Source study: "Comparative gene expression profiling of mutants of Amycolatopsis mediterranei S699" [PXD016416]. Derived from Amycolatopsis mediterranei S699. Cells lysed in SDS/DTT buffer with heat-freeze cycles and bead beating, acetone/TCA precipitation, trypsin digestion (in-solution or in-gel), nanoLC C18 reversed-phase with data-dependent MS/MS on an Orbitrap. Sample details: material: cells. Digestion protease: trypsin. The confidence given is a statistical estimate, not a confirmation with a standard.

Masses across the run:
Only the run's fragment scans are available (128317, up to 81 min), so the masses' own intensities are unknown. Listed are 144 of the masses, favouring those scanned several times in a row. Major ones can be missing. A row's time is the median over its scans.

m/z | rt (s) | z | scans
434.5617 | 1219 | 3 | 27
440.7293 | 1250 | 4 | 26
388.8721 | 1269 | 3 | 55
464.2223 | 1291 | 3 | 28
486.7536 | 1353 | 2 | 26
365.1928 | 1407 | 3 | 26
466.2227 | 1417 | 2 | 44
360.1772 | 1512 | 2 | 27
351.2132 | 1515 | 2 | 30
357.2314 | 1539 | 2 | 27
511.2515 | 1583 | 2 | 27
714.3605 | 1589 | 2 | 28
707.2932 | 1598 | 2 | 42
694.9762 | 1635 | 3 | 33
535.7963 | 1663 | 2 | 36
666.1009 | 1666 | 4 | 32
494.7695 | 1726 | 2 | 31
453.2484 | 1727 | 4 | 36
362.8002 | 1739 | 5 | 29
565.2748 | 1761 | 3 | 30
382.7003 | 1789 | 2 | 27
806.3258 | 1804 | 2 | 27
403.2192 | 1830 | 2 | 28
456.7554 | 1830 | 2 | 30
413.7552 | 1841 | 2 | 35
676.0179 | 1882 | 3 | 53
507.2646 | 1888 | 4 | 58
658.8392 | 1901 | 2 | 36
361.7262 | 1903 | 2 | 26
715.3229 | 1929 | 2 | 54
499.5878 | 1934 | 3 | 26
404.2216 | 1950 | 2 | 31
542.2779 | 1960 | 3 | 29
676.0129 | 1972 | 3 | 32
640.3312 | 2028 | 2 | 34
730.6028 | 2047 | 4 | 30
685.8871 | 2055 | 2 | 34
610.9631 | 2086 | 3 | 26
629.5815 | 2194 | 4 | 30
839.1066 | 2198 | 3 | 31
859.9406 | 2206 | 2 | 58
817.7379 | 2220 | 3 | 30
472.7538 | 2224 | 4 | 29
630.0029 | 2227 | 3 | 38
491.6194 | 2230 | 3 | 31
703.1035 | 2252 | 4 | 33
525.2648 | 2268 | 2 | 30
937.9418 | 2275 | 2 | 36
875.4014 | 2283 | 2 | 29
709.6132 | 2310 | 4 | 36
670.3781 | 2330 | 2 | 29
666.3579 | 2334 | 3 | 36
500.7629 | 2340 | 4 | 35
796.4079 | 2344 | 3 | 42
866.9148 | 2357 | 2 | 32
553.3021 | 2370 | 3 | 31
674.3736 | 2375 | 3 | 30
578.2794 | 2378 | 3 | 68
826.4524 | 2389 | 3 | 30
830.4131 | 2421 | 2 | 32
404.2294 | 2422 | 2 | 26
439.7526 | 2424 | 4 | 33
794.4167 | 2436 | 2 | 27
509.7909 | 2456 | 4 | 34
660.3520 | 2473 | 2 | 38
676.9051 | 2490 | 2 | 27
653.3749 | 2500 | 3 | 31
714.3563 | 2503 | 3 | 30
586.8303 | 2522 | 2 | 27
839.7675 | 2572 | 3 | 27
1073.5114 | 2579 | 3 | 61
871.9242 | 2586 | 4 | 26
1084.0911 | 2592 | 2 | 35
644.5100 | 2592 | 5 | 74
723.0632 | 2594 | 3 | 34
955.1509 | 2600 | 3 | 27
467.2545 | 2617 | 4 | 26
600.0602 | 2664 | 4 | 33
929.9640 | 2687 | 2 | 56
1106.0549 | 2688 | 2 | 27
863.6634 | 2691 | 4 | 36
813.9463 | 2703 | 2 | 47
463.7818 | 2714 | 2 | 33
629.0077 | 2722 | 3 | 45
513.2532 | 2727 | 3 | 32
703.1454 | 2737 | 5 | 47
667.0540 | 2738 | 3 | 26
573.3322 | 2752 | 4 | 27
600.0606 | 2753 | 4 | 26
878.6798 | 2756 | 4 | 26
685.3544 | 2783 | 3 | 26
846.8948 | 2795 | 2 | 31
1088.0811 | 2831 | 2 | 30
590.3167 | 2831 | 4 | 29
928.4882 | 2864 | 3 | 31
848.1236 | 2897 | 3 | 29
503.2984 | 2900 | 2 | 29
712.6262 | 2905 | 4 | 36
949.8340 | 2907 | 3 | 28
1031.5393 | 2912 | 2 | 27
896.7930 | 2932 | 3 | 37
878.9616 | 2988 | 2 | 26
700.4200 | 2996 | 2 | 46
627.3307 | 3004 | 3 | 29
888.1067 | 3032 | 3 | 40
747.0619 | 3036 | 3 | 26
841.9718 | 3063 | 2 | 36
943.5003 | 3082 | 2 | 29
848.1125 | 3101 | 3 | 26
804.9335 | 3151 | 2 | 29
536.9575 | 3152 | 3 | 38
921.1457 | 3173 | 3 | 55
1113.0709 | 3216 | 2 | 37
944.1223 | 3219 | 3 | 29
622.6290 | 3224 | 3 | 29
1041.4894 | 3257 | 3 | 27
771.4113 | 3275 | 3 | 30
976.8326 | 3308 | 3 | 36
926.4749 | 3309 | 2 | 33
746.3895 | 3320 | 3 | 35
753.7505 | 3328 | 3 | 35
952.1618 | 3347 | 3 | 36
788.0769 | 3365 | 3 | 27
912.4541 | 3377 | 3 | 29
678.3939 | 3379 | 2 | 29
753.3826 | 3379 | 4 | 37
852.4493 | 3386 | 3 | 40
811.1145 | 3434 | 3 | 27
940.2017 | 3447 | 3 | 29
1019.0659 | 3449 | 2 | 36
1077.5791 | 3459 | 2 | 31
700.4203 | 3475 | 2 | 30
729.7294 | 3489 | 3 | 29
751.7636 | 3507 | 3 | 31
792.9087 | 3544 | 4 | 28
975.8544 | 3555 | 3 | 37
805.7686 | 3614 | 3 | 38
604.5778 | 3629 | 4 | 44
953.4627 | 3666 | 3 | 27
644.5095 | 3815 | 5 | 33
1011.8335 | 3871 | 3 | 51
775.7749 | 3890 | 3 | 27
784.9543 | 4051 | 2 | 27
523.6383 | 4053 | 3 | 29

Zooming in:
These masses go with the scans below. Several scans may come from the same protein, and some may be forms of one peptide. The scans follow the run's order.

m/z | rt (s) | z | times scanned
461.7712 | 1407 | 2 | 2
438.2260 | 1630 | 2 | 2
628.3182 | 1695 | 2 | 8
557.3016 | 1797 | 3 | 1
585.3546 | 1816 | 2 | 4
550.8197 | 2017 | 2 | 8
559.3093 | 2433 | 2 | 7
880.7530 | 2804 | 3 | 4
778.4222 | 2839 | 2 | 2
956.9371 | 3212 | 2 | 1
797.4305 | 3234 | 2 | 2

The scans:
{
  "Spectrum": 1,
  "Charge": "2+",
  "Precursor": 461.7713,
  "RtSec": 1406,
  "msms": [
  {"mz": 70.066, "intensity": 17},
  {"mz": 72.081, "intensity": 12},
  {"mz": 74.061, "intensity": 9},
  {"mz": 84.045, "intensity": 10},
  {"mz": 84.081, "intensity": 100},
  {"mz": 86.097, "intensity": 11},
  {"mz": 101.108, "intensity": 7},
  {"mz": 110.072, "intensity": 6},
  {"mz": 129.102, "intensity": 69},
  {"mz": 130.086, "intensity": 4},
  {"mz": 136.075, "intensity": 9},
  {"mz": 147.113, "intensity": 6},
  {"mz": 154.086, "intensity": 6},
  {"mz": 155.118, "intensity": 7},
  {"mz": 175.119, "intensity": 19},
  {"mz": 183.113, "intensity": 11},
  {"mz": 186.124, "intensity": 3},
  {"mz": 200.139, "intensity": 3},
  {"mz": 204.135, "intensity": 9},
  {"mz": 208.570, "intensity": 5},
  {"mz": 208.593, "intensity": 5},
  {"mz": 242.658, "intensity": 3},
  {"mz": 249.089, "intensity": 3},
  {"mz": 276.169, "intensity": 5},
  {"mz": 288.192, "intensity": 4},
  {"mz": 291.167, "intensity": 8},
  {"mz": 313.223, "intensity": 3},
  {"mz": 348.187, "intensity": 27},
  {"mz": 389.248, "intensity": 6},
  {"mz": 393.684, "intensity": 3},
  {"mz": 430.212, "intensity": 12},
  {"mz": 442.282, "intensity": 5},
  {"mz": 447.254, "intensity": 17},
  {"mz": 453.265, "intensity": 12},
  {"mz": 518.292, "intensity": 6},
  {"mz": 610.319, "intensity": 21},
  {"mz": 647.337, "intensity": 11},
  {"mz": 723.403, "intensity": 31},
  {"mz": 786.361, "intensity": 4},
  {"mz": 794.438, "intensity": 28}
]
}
Best match: KALYVGSGK [0.99]
Protein: CobQ/CobB/MinD/ParA nucleotide binding domain-containing protein (RAM_02565, A0A9R0NQY0)
Ion assignments: 84.08 = immonium K-NH3; 129.10 = y1-H2O; 723.40 = y7; 794.44 = y8; 348.19 = y4; 610.32 = y6; 447.25 = y5; 72.08 = immonium V; 86.10 = immonium L/I; 183.11 = b2-NH3; 204.14 = y2; 136.08 = immonium Y; 291.17 = y3; 101.11 = a1; 147.11 = y1; 130.09 = y1-NH3; 186.12 = y2-H2O; 200.14 = b2; 313.22 = b3

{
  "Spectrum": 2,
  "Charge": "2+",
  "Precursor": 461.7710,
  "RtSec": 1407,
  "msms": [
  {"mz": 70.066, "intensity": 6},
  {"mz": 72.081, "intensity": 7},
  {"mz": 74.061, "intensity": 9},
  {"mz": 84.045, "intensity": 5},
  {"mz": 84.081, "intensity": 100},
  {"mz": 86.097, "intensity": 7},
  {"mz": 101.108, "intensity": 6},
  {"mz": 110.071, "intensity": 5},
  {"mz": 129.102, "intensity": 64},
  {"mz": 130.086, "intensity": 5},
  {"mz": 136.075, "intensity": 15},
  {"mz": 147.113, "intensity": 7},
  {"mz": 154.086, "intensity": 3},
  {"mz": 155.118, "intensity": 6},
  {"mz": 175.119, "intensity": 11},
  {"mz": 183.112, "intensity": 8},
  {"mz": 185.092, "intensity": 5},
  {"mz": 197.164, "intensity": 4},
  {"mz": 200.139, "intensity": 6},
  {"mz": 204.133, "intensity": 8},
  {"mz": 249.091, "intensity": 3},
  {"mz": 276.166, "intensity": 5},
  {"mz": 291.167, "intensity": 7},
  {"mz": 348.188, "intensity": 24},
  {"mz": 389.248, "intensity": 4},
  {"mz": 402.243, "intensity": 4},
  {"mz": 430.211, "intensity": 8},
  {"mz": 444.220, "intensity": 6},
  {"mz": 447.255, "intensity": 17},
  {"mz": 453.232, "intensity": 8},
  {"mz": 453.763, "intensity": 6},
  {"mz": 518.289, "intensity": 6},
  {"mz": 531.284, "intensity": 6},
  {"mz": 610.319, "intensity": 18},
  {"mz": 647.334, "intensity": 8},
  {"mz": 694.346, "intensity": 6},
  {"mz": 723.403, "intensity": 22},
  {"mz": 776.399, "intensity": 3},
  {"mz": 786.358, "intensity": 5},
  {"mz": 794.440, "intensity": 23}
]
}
The same precursor as scan 1 and at about the same time. Shared peaks include scan 1's y1, y2, y3, y4, y5, y6, y7 and y8.
Best match: KALYVGSGK [0.99]
Protein: CobQ/CobB/MinD/ParA nucleotide binding domain-containing protein (RAM_02565, A0A9R0NQY0)
Ion assignments: 84.08 = immonium K-NH3; 129.10 = y1-H2O; 348.19 = y4; 794.44 = y8; 723.40 = y7; 610.32 = y6; 447.26 = y5; 136.08 = immonium Y; 183.11 = b2-NH3; 204.13 = y2; 147.11 = y1; 72.08 = immonium V; 86.10 = immonium L/I; 291.17 = y3; 200.14 = b2; 101.11 = a1; 130.09 = y1-NH3

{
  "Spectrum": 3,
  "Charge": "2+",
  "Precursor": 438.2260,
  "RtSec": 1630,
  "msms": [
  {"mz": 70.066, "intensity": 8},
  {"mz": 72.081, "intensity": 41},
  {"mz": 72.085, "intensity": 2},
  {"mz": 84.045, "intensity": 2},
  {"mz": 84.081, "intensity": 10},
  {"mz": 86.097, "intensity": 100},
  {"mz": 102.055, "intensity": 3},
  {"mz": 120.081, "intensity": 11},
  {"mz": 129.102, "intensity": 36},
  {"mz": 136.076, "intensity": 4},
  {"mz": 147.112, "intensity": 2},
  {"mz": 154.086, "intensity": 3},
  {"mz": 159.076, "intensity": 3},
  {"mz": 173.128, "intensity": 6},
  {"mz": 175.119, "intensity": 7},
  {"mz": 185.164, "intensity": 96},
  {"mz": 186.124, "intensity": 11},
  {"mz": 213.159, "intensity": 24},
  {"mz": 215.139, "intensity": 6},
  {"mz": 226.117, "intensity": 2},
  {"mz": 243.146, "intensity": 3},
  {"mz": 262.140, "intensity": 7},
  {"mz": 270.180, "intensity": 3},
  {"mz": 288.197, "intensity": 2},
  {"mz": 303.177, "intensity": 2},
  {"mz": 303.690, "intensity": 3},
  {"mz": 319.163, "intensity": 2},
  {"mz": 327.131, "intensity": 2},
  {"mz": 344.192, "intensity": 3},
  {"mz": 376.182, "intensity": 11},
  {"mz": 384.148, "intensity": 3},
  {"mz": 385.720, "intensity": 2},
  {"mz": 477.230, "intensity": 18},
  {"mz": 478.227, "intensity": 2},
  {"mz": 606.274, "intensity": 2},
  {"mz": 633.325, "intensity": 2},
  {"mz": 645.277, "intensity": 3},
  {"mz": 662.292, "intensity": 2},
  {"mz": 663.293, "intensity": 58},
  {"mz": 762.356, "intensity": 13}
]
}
Best match: VLTDADGGK [0.30]
Protein: Non-ribosomal peptide synthetase (RAM_20560, A0A9R0NXT0), if the peptide is right
Ion assignments: 86.10 = immonium L/I; 185.16 = a2; 663.29 = y7; 72.08 = immonium V; 129.10 = y1-H2O; 213.16 = b2; 376.18 = y4; 186.12 = y2-H2O; 84.08 = immonium K-NH3; 215.14 = int(LT); 645.28 = y7-H2O; 243.15 = y3-H2O; 147.11 = y1

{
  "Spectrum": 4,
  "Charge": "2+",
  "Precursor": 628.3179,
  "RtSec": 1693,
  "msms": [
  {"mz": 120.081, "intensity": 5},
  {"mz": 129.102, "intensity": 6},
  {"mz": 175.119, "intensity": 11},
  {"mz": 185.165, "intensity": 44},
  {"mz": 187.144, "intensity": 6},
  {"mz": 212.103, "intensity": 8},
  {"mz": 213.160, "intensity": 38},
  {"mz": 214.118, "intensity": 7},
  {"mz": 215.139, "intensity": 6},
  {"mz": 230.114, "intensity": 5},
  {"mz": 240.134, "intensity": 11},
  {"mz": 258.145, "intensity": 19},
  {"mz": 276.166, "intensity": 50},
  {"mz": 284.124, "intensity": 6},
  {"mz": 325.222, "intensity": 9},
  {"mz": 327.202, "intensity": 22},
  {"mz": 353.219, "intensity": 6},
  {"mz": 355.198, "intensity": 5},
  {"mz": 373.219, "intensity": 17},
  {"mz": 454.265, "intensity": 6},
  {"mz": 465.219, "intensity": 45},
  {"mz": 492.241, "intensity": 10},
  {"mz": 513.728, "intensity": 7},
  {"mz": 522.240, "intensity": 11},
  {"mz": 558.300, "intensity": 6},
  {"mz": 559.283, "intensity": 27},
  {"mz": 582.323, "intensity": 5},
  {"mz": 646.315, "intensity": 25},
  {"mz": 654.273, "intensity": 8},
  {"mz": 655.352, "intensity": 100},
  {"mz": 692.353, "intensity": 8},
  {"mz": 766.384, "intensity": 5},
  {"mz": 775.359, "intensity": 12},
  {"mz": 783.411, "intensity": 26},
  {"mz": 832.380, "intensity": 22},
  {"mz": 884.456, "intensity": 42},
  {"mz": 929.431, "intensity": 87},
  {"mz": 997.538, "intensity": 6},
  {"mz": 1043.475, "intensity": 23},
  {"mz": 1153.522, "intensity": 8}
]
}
Best match: LVNPGESPADTR [0.99]
Protein: CobQ/CobB/MinD/ParA nucleotide binding domain-containing protein (RAM_02565, A0A9R0NQY0)
Ion assignments: 929.43 = y9; 276.17 = y2; 465.22 = y9++; 185.17 = a2; 213.16 = b2; 559.28 = y5; 646.32 = y6; 1043.48 = y10; 327.20 = b3; 832.38 = y8; 775.36 = y7; 175.12 = y1; 522.24 = y10++; 212.10 = int(NP); 214.12 = int(VN); 513.73 = y10-NH3++; 284.12 = int(PGE)
Likely also present: VGTLTQPGQPTR, 2+, precursor 627.84. Ions: 258.15 = b3; 373.22 = y3; 558.30 = y5; 655.35 = y6; 783.41 = y7; 884.46 = y8; 997.54 = y9

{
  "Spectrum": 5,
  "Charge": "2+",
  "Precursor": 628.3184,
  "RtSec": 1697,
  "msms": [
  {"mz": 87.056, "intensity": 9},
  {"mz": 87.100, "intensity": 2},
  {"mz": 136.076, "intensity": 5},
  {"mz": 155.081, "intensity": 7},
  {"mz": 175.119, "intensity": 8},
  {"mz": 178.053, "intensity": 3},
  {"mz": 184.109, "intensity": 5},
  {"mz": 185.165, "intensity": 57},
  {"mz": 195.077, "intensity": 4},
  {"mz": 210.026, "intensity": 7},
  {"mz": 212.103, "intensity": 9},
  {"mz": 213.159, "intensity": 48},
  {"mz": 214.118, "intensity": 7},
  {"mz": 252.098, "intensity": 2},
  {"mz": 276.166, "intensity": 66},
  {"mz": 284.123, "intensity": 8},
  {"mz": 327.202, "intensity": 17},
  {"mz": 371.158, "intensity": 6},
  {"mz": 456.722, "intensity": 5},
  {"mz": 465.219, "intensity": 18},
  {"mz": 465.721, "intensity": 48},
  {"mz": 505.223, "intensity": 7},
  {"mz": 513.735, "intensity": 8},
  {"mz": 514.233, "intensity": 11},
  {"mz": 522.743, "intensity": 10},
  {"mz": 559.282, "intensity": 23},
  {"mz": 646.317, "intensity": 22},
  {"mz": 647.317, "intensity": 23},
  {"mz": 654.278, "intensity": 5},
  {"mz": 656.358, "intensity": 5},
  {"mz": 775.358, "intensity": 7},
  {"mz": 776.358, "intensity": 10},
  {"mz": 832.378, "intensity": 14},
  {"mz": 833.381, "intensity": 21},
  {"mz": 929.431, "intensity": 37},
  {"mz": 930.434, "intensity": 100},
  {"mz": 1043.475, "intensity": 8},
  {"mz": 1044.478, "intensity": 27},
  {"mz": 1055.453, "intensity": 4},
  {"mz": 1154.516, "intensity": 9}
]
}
Same precursor as scan 4 and at about the same time. The peaks in common include scan 4's y2, y5, y6, y7, y8, y9, y9++ and y10.
Best match: LVNPGESPADTR [0.99]
Protein: CobQ/CobB/MinD/ParA nucleotide binding domain-containing protein (RAM_02565, A0A9R0NQY0)
Ion assignments: 276.17 = y2; 185.17 = a2; 213.16 = b2; 929.43 = y9; 559.28 = y5; 646.32 = y6; 465.22 = y9++; 327.20 = b3; 832.38 = y8; 212.10 = int(NP); 87.06 = immonium N; 284.12 = int(PGE); 175.12 = y1; 1043.48 = y10; 214.12 = int(VN); 155.08 = int(PG); 775.36 = y7; 371.16 = int(PGES); 184.11 = int(NP-CO)

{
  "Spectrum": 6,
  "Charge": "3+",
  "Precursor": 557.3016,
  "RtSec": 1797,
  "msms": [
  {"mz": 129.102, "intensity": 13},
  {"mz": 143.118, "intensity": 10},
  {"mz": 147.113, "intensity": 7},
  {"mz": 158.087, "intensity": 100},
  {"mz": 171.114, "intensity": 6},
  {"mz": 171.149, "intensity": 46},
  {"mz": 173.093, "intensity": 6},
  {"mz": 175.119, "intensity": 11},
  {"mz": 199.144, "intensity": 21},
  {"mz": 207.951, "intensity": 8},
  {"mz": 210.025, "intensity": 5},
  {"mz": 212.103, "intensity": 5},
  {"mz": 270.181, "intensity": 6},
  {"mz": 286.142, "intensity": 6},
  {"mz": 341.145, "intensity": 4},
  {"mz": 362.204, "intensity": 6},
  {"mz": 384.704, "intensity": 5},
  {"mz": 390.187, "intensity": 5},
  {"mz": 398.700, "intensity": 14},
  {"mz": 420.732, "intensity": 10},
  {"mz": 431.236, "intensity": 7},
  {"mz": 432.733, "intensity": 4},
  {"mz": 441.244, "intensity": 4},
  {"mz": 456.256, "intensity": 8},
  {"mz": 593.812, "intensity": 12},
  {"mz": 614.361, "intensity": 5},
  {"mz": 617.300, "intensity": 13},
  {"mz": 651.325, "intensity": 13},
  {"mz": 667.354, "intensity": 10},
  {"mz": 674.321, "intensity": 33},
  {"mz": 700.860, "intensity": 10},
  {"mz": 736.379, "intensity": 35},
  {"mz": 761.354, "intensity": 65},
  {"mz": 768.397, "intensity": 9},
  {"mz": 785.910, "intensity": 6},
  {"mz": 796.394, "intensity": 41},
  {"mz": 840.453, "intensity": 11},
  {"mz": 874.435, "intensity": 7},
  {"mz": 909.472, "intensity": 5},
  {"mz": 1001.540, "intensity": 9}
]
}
Best match: VVAVDANPDRGTLSQK [0.99]
Protein: CobQ/CobB/MinD/ParA nucleotide binding domain-containing protein (RAM_02565, A0A9R0NQY0)
Ion assignments: 171.15 = a2; 736.38 = y14++; 199.14 = b2; 651.33 = y12++; 129.10 = y1-H2O; 593.81 = y11++; 700.86 = y13++; 1001.54 = y9; 147.11 = y1; 270.18 = b3; 362.20 = y3; 173.09 = y3-NH3++; 286.14 = int(AVD); 785.91 = y15++
Likely also present: ADRLPNELSGGEQQR, 3+, precursor 557.28. Ions: 175.12 = y1; 431.24 = y3; 456.26 = b4; 617.30 = y5; 667.35 = b6; 674.32 = y6; 761.35 = y7; 796.39 = b7; 874.44 = y8

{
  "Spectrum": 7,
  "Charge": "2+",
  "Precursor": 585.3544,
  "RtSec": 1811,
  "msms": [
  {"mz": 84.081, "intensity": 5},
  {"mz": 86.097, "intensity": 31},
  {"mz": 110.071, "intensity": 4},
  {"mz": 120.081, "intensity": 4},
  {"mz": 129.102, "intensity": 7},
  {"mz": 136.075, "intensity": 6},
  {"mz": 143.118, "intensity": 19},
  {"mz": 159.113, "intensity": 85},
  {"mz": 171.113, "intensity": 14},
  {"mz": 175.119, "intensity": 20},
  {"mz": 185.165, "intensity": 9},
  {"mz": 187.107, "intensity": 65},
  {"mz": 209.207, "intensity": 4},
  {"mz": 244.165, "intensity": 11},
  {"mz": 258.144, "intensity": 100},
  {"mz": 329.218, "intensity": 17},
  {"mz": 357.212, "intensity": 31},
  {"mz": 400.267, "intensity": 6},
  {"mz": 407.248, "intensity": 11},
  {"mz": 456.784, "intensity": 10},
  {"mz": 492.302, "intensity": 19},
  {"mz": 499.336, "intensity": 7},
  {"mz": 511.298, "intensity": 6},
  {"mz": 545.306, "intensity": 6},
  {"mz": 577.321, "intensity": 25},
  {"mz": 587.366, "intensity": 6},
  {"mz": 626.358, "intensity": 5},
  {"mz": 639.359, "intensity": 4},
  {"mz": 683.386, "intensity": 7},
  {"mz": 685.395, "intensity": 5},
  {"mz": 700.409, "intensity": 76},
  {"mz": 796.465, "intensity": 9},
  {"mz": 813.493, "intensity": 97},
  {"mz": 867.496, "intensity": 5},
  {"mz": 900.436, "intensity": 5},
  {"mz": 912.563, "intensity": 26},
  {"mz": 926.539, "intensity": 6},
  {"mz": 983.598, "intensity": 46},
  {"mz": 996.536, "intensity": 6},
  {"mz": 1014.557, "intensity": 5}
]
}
Best match: SVAVINSVRPK [0.99]
Protein: CobQ/CobB/MinD/ParA nucleotide binding domain-containing protein (RAM_02565, A0A9R0NQY0)
Ion assignments: 258.14 = b3; 813.49 = y7; 159.11 = a2; 700.41 = y6; 187.11 = b2; 983.60 = y9; 357.21 = b4; 86.10 = immonium L/I; 912.56 = y8; 143.12 = int(VA-CO); 492.30 = y9++; 329.22 = a4; 171.11 = int(VA); 244.17 = y2; 407.25 = y7++; 456.78 = y8++; 796.47 = y7-NH3; 129.10 = y1-H2O; 499.34 = y4; 683.39 = y6-NH3; 926.54 = b9; 400.27 = y3; 84.08 = immonium K-NH3

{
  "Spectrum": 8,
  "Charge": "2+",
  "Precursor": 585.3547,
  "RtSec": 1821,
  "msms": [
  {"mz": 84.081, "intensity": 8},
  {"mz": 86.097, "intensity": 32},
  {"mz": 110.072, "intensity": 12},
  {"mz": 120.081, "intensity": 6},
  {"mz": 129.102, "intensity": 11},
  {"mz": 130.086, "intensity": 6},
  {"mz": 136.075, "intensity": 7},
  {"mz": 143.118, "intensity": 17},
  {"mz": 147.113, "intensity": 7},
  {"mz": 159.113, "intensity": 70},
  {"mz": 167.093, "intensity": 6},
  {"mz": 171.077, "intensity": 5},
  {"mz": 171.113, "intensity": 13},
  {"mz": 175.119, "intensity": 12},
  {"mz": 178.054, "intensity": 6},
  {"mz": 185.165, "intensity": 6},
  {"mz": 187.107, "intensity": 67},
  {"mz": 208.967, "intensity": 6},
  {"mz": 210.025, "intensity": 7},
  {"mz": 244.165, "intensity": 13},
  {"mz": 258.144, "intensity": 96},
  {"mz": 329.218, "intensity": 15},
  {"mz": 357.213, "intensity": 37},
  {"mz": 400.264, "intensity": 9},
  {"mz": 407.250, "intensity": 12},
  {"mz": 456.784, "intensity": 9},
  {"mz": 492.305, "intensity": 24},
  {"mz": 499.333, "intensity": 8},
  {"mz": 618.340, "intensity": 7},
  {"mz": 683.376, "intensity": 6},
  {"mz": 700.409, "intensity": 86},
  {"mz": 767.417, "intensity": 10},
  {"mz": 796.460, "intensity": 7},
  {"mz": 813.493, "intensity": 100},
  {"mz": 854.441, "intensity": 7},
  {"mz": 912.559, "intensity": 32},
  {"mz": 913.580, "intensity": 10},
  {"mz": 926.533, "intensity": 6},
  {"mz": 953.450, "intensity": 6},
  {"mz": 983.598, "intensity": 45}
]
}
Same precursor as scan 7 and at about the same time. The peaks in common include scan 7's y4, y6, y7, y7++, y8, y8++, y9 and y9++.
Best match: SVAVINSVRPK [0.99]
Protein: CobQ/CobB/MinD/ParA nucleotide binding domain-containing protein (RAM_02565, A0A9R0NQY0)
Ion assignments: 813.49 = y7; 258.14 = b3; 700.41 = y6; 159.11 = a2; 187.11 = b2; 983.60 = y9; 357.21 = b4; 86.10 = immonium L/I; 912.56 = y8; 492.31 = y9++; 143.12 = int(VA-CO); 329.22 = a4; 171.11 = int(VA); 244.17 = y2; 407.25 = y7++; 129.10 = y1-H2O; 400.26 = y3; 456.78 = y8++; 499.33 = y4; 84.08 = immonium K-NH3; 796.46 = y7-NH3; 147.11 = y1; 926.53 = b9; 130.09 = y1-NH3; 683.38 = y6-NH3

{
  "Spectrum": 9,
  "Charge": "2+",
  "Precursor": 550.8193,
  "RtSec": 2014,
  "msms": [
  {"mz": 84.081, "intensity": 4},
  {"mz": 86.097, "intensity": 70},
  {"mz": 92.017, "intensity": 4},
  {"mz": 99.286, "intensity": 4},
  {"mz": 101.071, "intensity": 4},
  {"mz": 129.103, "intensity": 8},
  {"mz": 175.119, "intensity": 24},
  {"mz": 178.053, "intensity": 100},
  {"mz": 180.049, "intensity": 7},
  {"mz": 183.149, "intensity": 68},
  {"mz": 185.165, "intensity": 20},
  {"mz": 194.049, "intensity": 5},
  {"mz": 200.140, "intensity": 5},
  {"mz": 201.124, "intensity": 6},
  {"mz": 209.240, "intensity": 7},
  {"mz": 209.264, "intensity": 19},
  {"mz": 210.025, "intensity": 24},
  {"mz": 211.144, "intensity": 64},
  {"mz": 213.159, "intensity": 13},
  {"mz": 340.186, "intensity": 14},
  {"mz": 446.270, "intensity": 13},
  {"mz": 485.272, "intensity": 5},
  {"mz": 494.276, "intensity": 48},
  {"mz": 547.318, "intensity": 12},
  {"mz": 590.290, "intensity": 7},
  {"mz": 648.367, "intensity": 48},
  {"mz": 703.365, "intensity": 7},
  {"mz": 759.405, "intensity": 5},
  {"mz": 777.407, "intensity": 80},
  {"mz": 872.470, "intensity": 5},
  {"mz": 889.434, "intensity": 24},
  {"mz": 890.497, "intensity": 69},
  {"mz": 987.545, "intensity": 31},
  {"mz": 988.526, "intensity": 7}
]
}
Best match: IPLETTATVR [0.99]
Protein: CobQ/CobB/MinD/ParA nucleotide binding domain-containing protein (RAM_02565, A0A9R0NQY0)
Ion assignments: 777.41 = y7; 86.10 = immonium L/I; 890.50 = y8; 183.15 = a2; 211.14 = b2; 648.37 = y6; 494.28 = y9++; 987.55 = y9; 175.12 = y1; 340.19 = int(PLE); 446.27 = y4; 547.32 = y5; 201.12 = int(TV); 759.41 = y7-H2O; 485.27 = y9-H2O++

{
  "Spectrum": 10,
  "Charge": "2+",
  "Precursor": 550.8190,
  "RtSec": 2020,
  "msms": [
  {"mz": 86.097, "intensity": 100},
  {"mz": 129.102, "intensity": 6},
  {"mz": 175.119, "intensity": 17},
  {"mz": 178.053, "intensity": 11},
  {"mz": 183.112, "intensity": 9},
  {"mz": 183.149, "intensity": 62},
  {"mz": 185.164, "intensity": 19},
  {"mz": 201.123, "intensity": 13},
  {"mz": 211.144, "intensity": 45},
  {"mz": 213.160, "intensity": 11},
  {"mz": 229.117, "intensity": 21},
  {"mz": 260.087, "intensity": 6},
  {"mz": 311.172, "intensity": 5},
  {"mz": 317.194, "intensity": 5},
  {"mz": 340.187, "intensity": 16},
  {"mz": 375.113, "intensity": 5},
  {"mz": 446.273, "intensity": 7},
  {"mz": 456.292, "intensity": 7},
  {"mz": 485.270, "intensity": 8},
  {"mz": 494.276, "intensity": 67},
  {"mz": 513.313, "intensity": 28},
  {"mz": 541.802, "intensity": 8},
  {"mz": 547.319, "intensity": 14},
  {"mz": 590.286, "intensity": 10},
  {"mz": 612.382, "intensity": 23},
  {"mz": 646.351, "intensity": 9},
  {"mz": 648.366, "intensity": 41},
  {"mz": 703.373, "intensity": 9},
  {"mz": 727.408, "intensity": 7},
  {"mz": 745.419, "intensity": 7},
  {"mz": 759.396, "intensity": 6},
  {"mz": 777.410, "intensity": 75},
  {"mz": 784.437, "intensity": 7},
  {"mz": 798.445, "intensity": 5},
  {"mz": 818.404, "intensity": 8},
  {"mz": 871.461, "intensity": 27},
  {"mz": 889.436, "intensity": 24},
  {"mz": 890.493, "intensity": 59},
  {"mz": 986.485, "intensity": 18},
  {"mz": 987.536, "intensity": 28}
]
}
The same precursor as scan 9 and at about the same time. The peaks in common include scan 9's y1, y4, y5, y6, y7, y8, y9 and y9++.
Best match: IPLETTATVR [0.99]
Protein: CobQ/CobB/MinD/ParA nucleotide binding domain-containing protein (RAM_02565, A0A9R0NQY0)
Ion assignments: 86.10 = immonium L/I; 777.41 = y7; 494.28 = y9++; 183.15 = a2; 890.49 = y8; 211.14 = b2; 648.37 = y6; 987.54 = y9; 175.12 = y1; 340.19 = int(PLE); 547.32 = y5; 201.12 = int(TV); 183.11 = int(TV-H2O); 485.27 = y9-H2O++; 446.27 = y4; 759.40 = y7-H2O
Likely also present: IDSGDVGPLAR, 2+, precursor 550.29. Ions: 229.12 = b2; 456.29 = y4; 513.31 = y5; 612.38 = y6; 727.41 = y7; 871.46 = y9; 986.49 = y10

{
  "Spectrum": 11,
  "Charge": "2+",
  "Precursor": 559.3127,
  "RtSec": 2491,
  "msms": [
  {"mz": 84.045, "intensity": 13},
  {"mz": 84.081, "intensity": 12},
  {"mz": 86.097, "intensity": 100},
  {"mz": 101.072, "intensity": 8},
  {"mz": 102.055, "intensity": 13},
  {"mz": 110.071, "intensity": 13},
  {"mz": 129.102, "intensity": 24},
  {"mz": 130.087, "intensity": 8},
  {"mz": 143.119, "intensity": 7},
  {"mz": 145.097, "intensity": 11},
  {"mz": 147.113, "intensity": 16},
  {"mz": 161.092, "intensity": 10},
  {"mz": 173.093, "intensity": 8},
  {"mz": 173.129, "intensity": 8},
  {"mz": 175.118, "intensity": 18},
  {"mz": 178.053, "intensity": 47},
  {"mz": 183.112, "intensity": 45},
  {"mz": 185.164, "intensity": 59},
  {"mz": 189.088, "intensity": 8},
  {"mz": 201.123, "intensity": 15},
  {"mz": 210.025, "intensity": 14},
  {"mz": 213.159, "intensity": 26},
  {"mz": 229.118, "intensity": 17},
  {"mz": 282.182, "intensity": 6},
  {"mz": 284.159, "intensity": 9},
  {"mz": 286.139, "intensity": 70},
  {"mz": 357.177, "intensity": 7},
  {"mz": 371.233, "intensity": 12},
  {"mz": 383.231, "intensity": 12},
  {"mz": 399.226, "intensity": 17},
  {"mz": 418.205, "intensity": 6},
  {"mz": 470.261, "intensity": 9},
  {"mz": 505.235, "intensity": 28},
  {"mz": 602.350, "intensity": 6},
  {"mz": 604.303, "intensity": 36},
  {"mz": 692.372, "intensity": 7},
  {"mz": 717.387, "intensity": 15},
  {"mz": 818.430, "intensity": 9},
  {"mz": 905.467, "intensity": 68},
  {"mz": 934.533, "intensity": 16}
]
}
Best match: LVSTLVSGADR [0.99]
Protein: ABC transporter substrate-binding protein (RAM_16085, A0A9R0NW27)
Ion assignments: 86.10 = immonium L/I; 905.47 = y9; 185.16 = a2; 604.30 = y6; 505.24 = y5; 213.16 = b2; 175.12 = y1; 717.39 = y7; 383.23 = b4-H2O; 161.09 = int(ST-CO); 818.43 = y8; 189.09 = int(ST); 282.18 = b3-H2O; 418.21 = y4

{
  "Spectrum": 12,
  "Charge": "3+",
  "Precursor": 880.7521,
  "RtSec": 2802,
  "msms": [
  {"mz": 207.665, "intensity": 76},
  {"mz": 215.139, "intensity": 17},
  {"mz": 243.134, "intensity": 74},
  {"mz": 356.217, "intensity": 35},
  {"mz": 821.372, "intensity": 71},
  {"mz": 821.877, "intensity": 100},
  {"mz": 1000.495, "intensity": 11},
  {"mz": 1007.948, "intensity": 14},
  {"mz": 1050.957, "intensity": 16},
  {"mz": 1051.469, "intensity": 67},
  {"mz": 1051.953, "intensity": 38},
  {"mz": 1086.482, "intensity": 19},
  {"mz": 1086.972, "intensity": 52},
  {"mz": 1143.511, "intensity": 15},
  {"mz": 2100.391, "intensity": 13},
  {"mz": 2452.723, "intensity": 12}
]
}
Best match: LEILASEQDPAVSEAFSEDDYRR [0.60]
Protein: CobQ/CobB/MinD/ParA nucleotide binding domain-containing protein (RAM_02565, A0A9R0NQY0), if the peptide is right
Ion assignments: 821.88 = y14++ 13C; 243.13 = b2; 821.37 = y14++; 356.22 = b3; 1086.48 = y19++; 215.14 = a2; 1050.96 = y18++

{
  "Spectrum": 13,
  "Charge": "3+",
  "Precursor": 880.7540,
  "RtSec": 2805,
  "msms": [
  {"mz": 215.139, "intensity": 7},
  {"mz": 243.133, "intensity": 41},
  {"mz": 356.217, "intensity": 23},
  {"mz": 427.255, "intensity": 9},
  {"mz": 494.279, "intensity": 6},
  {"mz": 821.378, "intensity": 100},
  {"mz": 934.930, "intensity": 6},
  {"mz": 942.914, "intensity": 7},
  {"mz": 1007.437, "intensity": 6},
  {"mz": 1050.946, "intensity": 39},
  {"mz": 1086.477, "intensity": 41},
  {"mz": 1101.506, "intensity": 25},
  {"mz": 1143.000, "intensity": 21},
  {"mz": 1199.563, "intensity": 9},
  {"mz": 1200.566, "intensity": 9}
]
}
Best match: LEILASEQDPAVSEAFSEDDYRR [0.90]
Protein: CobQ/CobB/MinD/ParA nucleotide binding domain-containing protein (RAM_02565, A0A9R0NQY0)
Ion assignments: 821.38 = y14++; 243.13 = b2; 1086.48 = y19++; 1050.95 = y18++; 356.22 = b3; 1143.00 = y20++; 1199.56 = y21++; 427.26 = int(EILA); 942.91 = y16++; 215.14 = a2; 1007.44 = y17++; 494.28 = y3

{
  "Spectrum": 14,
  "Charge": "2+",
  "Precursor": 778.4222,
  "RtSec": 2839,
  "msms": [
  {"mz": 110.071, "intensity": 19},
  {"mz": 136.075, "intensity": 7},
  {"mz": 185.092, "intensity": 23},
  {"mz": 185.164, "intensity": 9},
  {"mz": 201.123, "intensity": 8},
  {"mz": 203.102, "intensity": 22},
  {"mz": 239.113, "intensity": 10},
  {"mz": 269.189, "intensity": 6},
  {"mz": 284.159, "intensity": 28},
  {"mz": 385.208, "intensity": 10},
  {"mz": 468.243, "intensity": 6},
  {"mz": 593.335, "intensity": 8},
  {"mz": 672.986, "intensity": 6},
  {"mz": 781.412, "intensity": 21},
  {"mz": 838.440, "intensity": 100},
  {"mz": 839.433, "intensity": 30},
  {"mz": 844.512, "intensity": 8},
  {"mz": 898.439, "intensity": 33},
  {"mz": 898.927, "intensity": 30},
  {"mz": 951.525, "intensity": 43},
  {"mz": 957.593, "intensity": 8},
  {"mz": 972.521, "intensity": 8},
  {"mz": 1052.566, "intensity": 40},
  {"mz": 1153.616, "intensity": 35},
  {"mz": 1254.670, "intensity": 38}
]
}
Best match: TTVTTTLGSTFASLR [0.99]
Protein: CobQ/CobB/MinD/ParA nucleotide binding domain-containing protein (RAM_02565, A0A9R0NQY0)
Ion assignments: 838.44 = y8; 951.53 = y9; 1052.57 = y10; 1254.67 = y12; 1153.62 = y11; 284.16 = b3-H2O; 185.09 = b2-H2O; 203.10 = b2; 781.41 = y7; 385.21 = b4-H2O; 593.34 = y5; 201.12 = int(TV)

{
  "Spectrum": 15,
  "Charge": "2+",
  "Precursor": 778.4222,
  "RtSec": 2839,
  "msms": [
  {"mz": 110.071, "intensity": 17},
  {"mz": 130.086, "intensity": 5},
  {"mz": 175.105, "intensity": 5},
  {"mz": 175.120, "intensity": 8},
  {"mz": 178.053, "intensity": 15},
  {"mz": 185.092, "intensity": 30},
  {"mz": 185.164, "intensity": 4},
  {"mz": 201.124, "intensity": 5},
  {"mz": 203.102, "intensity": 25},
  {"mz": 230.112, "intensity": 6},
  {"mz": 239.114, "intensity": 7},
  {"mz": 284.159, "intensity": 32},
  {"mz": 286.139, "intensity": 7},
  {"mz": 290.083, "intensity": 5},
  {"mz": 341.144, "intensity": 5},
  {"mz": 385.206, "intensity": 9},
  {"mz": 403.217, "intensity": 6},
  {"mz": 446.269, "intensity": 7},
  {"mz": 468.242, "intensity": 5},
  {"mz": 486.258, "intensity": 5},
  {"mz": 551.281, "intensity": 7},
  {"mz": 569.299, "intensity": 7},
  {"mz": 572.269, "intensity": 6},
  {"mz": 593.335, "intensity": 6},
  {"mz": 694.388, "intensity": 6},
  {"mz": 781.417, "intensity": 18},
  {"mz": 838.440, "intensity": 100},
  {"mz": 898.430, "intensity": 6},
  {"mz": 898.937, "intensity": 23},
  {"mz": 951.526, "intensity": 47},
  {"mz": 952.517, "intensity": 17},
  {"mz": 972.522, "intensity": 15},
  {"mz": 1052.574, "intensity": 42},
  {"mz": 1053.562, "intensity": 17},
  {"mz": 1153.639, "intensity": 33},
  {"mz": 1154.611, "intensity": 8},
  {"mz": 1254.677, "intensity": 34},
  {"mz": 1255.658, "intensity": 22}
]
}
The same precursor as scan 14 and at about the same time. Shared peaks include scan 14's b2, y5, y7, y8, y9, y10, y11 and y12.
Best match: TTVTTTLGSTFASLR [0.99]
Protein: CobQ/CobB/MinD/ParA nucleotide binding domain-containing protein (RAM_02565, A0A9R0NQY0)
Ion assignments: 838.44 = y8; 951.53 = y9; 1052.57 = y10; 1254.68 = y12; 1153.64 = y11; 284.16 = b3-H2O; 185.09 = b2-H2O; 203.10 = b2; 781.42 = y7; 385.21 = b4-H2O; 175.12 = y1; 446.27 = y4; 593.34 = y5; 694.39 = y6; 403.22 = b4; 201.12 = int(TV); 486.26 = b5-H2O; 175.11 = a2

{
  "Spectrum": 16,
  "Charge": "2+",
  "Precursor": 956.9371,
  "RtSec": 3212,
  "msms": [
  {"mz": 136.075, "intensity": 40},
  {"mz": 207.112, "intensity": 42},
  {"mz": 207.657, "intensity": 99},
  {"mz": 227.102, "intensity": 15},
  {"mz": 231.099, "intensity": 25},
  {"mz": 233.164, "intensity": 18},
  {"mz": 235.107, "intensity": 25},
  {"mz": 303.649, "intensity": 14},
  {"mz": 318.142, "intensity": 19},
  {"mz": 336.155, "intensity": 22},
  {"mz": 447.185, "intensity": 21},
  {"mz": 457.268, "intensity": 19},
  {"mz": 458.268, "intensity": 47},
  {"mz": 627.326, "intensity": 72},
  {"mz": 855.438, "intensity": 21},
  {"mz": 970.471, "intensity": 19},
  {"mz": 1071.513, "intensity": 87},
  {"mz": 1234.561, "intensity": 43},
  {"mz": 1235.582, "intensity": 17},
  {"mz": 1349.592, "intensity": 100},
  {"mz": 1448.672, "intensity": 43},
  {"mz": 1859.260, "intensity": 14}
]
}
Best match: AYTEVDYTDLDGFFTR [0.99]
Protein: Mce-associated membrane protein (RAM_03120, A0A9R0U619)
Ion assignments: 1349.59 = y11; 1071.51 = y9; 627.33 = y5; 1448.67 = y12; 1234.56 = y10; 207.11 = a2; 136.08 = immonium Y; 231.10 = int(TE); 235.11 = b2; 336.16 = b3; 447.19 = b4-H2O; 855.44 = y7; 970.47 = y8; 318.14 = b3-H2O

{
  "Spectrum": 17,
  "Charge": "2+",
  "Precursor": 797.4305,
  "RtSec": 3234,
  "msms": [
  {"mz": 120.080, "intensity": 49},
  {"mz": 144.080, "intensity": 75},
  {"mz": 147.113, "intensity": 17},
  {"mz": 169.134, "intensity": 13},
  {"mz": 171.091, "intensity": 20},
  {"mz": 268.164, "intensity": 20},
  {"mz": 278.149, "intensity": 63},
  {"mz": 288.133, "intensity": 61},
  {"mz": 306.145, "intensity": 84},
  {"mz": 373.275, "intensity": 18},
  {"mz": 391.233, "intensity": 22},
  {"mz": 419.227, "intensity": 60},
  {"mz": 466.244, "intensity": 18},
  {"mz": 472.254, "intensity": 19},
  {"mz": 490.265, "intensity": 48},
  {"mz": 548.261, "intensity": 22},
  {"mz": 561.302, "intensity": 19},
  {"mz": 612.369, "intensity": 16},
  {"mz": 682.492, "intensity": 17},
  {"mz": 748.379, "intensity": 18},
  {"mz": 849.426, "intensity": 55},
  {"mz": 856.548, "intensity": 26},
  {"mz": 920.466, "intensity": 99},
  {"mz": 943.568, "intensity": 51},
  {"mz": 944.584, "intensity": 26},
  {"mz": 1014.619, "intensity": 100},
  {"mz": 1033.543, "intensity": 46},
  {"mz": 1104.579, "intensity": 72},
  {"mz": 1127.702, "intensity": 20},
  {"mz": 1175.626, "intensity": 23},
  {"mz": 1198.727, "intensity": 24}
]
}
Best match: ASFLAAIATTVTQGDK [0.99]
Protein: Mce-associated membrane protein (RAM_03120, A0A9R0U619)
Ion assignments: 920.47 = y9; 306.15 = b3; 1104.58 = y11; 278.15 = a3; 288.13 = b3-H2O; 419.23 = b4; 849.43 = y8; 120.08 = immonium F; 490.27 = b5; 1033.54 = y10; 1175.63 = y12; 391.23 = a4; 548.26 = y5; 472.25 = b5-H2O; 561.30 = b6; 748.38 = y7; 147.11 = y1

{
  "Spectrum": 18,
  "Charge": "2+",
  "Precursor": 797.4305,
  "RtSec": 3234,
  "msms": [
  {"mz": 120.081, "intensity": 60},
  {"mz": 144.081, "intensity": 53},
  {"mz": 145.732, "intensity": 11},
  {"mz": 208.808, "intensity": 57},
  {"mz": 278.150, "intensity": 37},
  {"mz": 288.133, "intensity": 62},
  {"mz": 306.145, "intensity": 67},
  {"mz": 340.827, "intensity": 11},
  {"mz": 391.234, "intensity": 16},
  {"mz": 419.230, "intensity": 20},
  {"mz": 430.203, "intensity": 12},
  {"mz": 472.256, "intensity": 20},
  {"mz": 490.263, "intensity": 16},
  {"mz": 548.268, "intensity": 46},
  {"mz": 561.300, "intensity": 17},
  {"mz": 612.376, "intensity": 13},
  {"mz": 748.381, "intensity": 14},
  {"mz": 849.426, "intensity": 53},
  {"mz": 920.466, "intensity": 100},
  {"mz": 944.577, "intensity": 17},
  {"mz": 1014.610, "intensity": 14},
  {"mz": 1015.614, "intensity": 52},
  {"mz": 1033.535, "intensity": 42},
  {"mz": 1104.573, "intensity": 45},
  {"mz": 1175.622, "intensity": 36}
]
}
The same precursor as scan 17 and at about the same time. Shared peaks include that scan's b6, y5, y7, y8, y9, y10, y11 and y12.
Best match: ASFLAAIATTVTQGDK [0.99]
Protein: Mce-associated membrane protein (RAM_03120, A0A9R0U619)
Ion assignments: 920.47 = y9; 306.15 = b3; 288.13 = b3-H2O; 120.08 = immonium F; 849.43 = y8; 548.27 = y5; 1104.57 = y11; 1033.54 = y10; 278.15 = a3; 1175.62 = y12; 419.23 = b4; 472.26 = b5-H2O; 561.30 = b6; 391.23 = a4; 490.26 = b5; 748.38 = y7

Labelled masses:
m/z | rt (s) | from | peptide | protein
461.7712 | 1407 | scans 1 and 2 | KALYVGSGK | CobQ/CobB/MinD/ParA nucleotide binding domain-containing protein (A0A9R0NQY0)
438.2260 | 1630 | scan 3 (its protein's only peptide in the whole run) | VLTDADGGK (only a guess) | Non-ribosomal peptide synthetase (A0A9R0NXT0), if the peptide is right (rests on one peptide)
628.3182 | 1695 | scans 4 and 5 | LVNPGESPADTR | CobQ/CobB/MinD/ParA nucleotide binding domain-containing protein (A0A9R0NQY0)
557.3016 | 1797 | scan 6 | VVAVDANPDRGTLSQK | CobQ/CobB/MinD/ParA nucleotide binding domain-containing protein (A0A9R0NQY0)
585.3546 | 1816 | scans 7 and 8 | SVAVINSVRPK | CobQ/CobB/MinD/ParA nucleotide binding domain-containing protein (A0A9R0NQY0)
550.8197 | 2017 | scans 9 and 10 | IPLETTATVR | CobQ/CobB/MinD/ParA nucleotide binding domain-containing protein (A0A9R0NQY0)
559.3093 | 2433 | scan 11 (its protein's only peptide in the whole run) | LVSTLVSGADR | ABC transporter substrate-binding protein (A0A9R0NW27) (rests on one peptide)
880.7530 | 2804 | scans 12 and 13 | LEILASEQDPAVSEAFSEDDYRR | CobQ/CobB/MinD/ParA nucleotide binding domain-containing protein (A0A9R0NQY0)
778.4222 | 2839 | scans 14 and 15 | TTVTTTLGSTFASLR | CobQ/CobB/MinD/ParA nucleotide binding domain-containing protein (A0A9R0NQY0)
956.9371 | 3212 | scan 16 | AYTEVDYTDLDGFFTR | Mce-associated membrane protein (A0A9R0U619)
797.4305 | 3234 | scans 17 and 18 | ASFLAAIATTVTQGDK | Mce-associated membrane protein (A0A9R0U619)

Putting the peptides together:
- Scans 1, 2, 4, 5, 6, 7, 8, 9, 10, 13, 14 and 15: 7 peptides of CobQ/CobB/MinD/ParA nucleotide binding domain-containing protein (RAM_02565, A0A9R0NQY0). These scans cover residues 158-178, 208-222, 226-251, 277-299 and 367-377 of its 445 residues. Scan 12 may belong here too.
- Scans 16, 17 and 18: 2 peptides of Mce-associated membrane protein (RAM_03120, A0A9R0U619). These scans cover residues 77-92 and 142-157 of its 191 residues.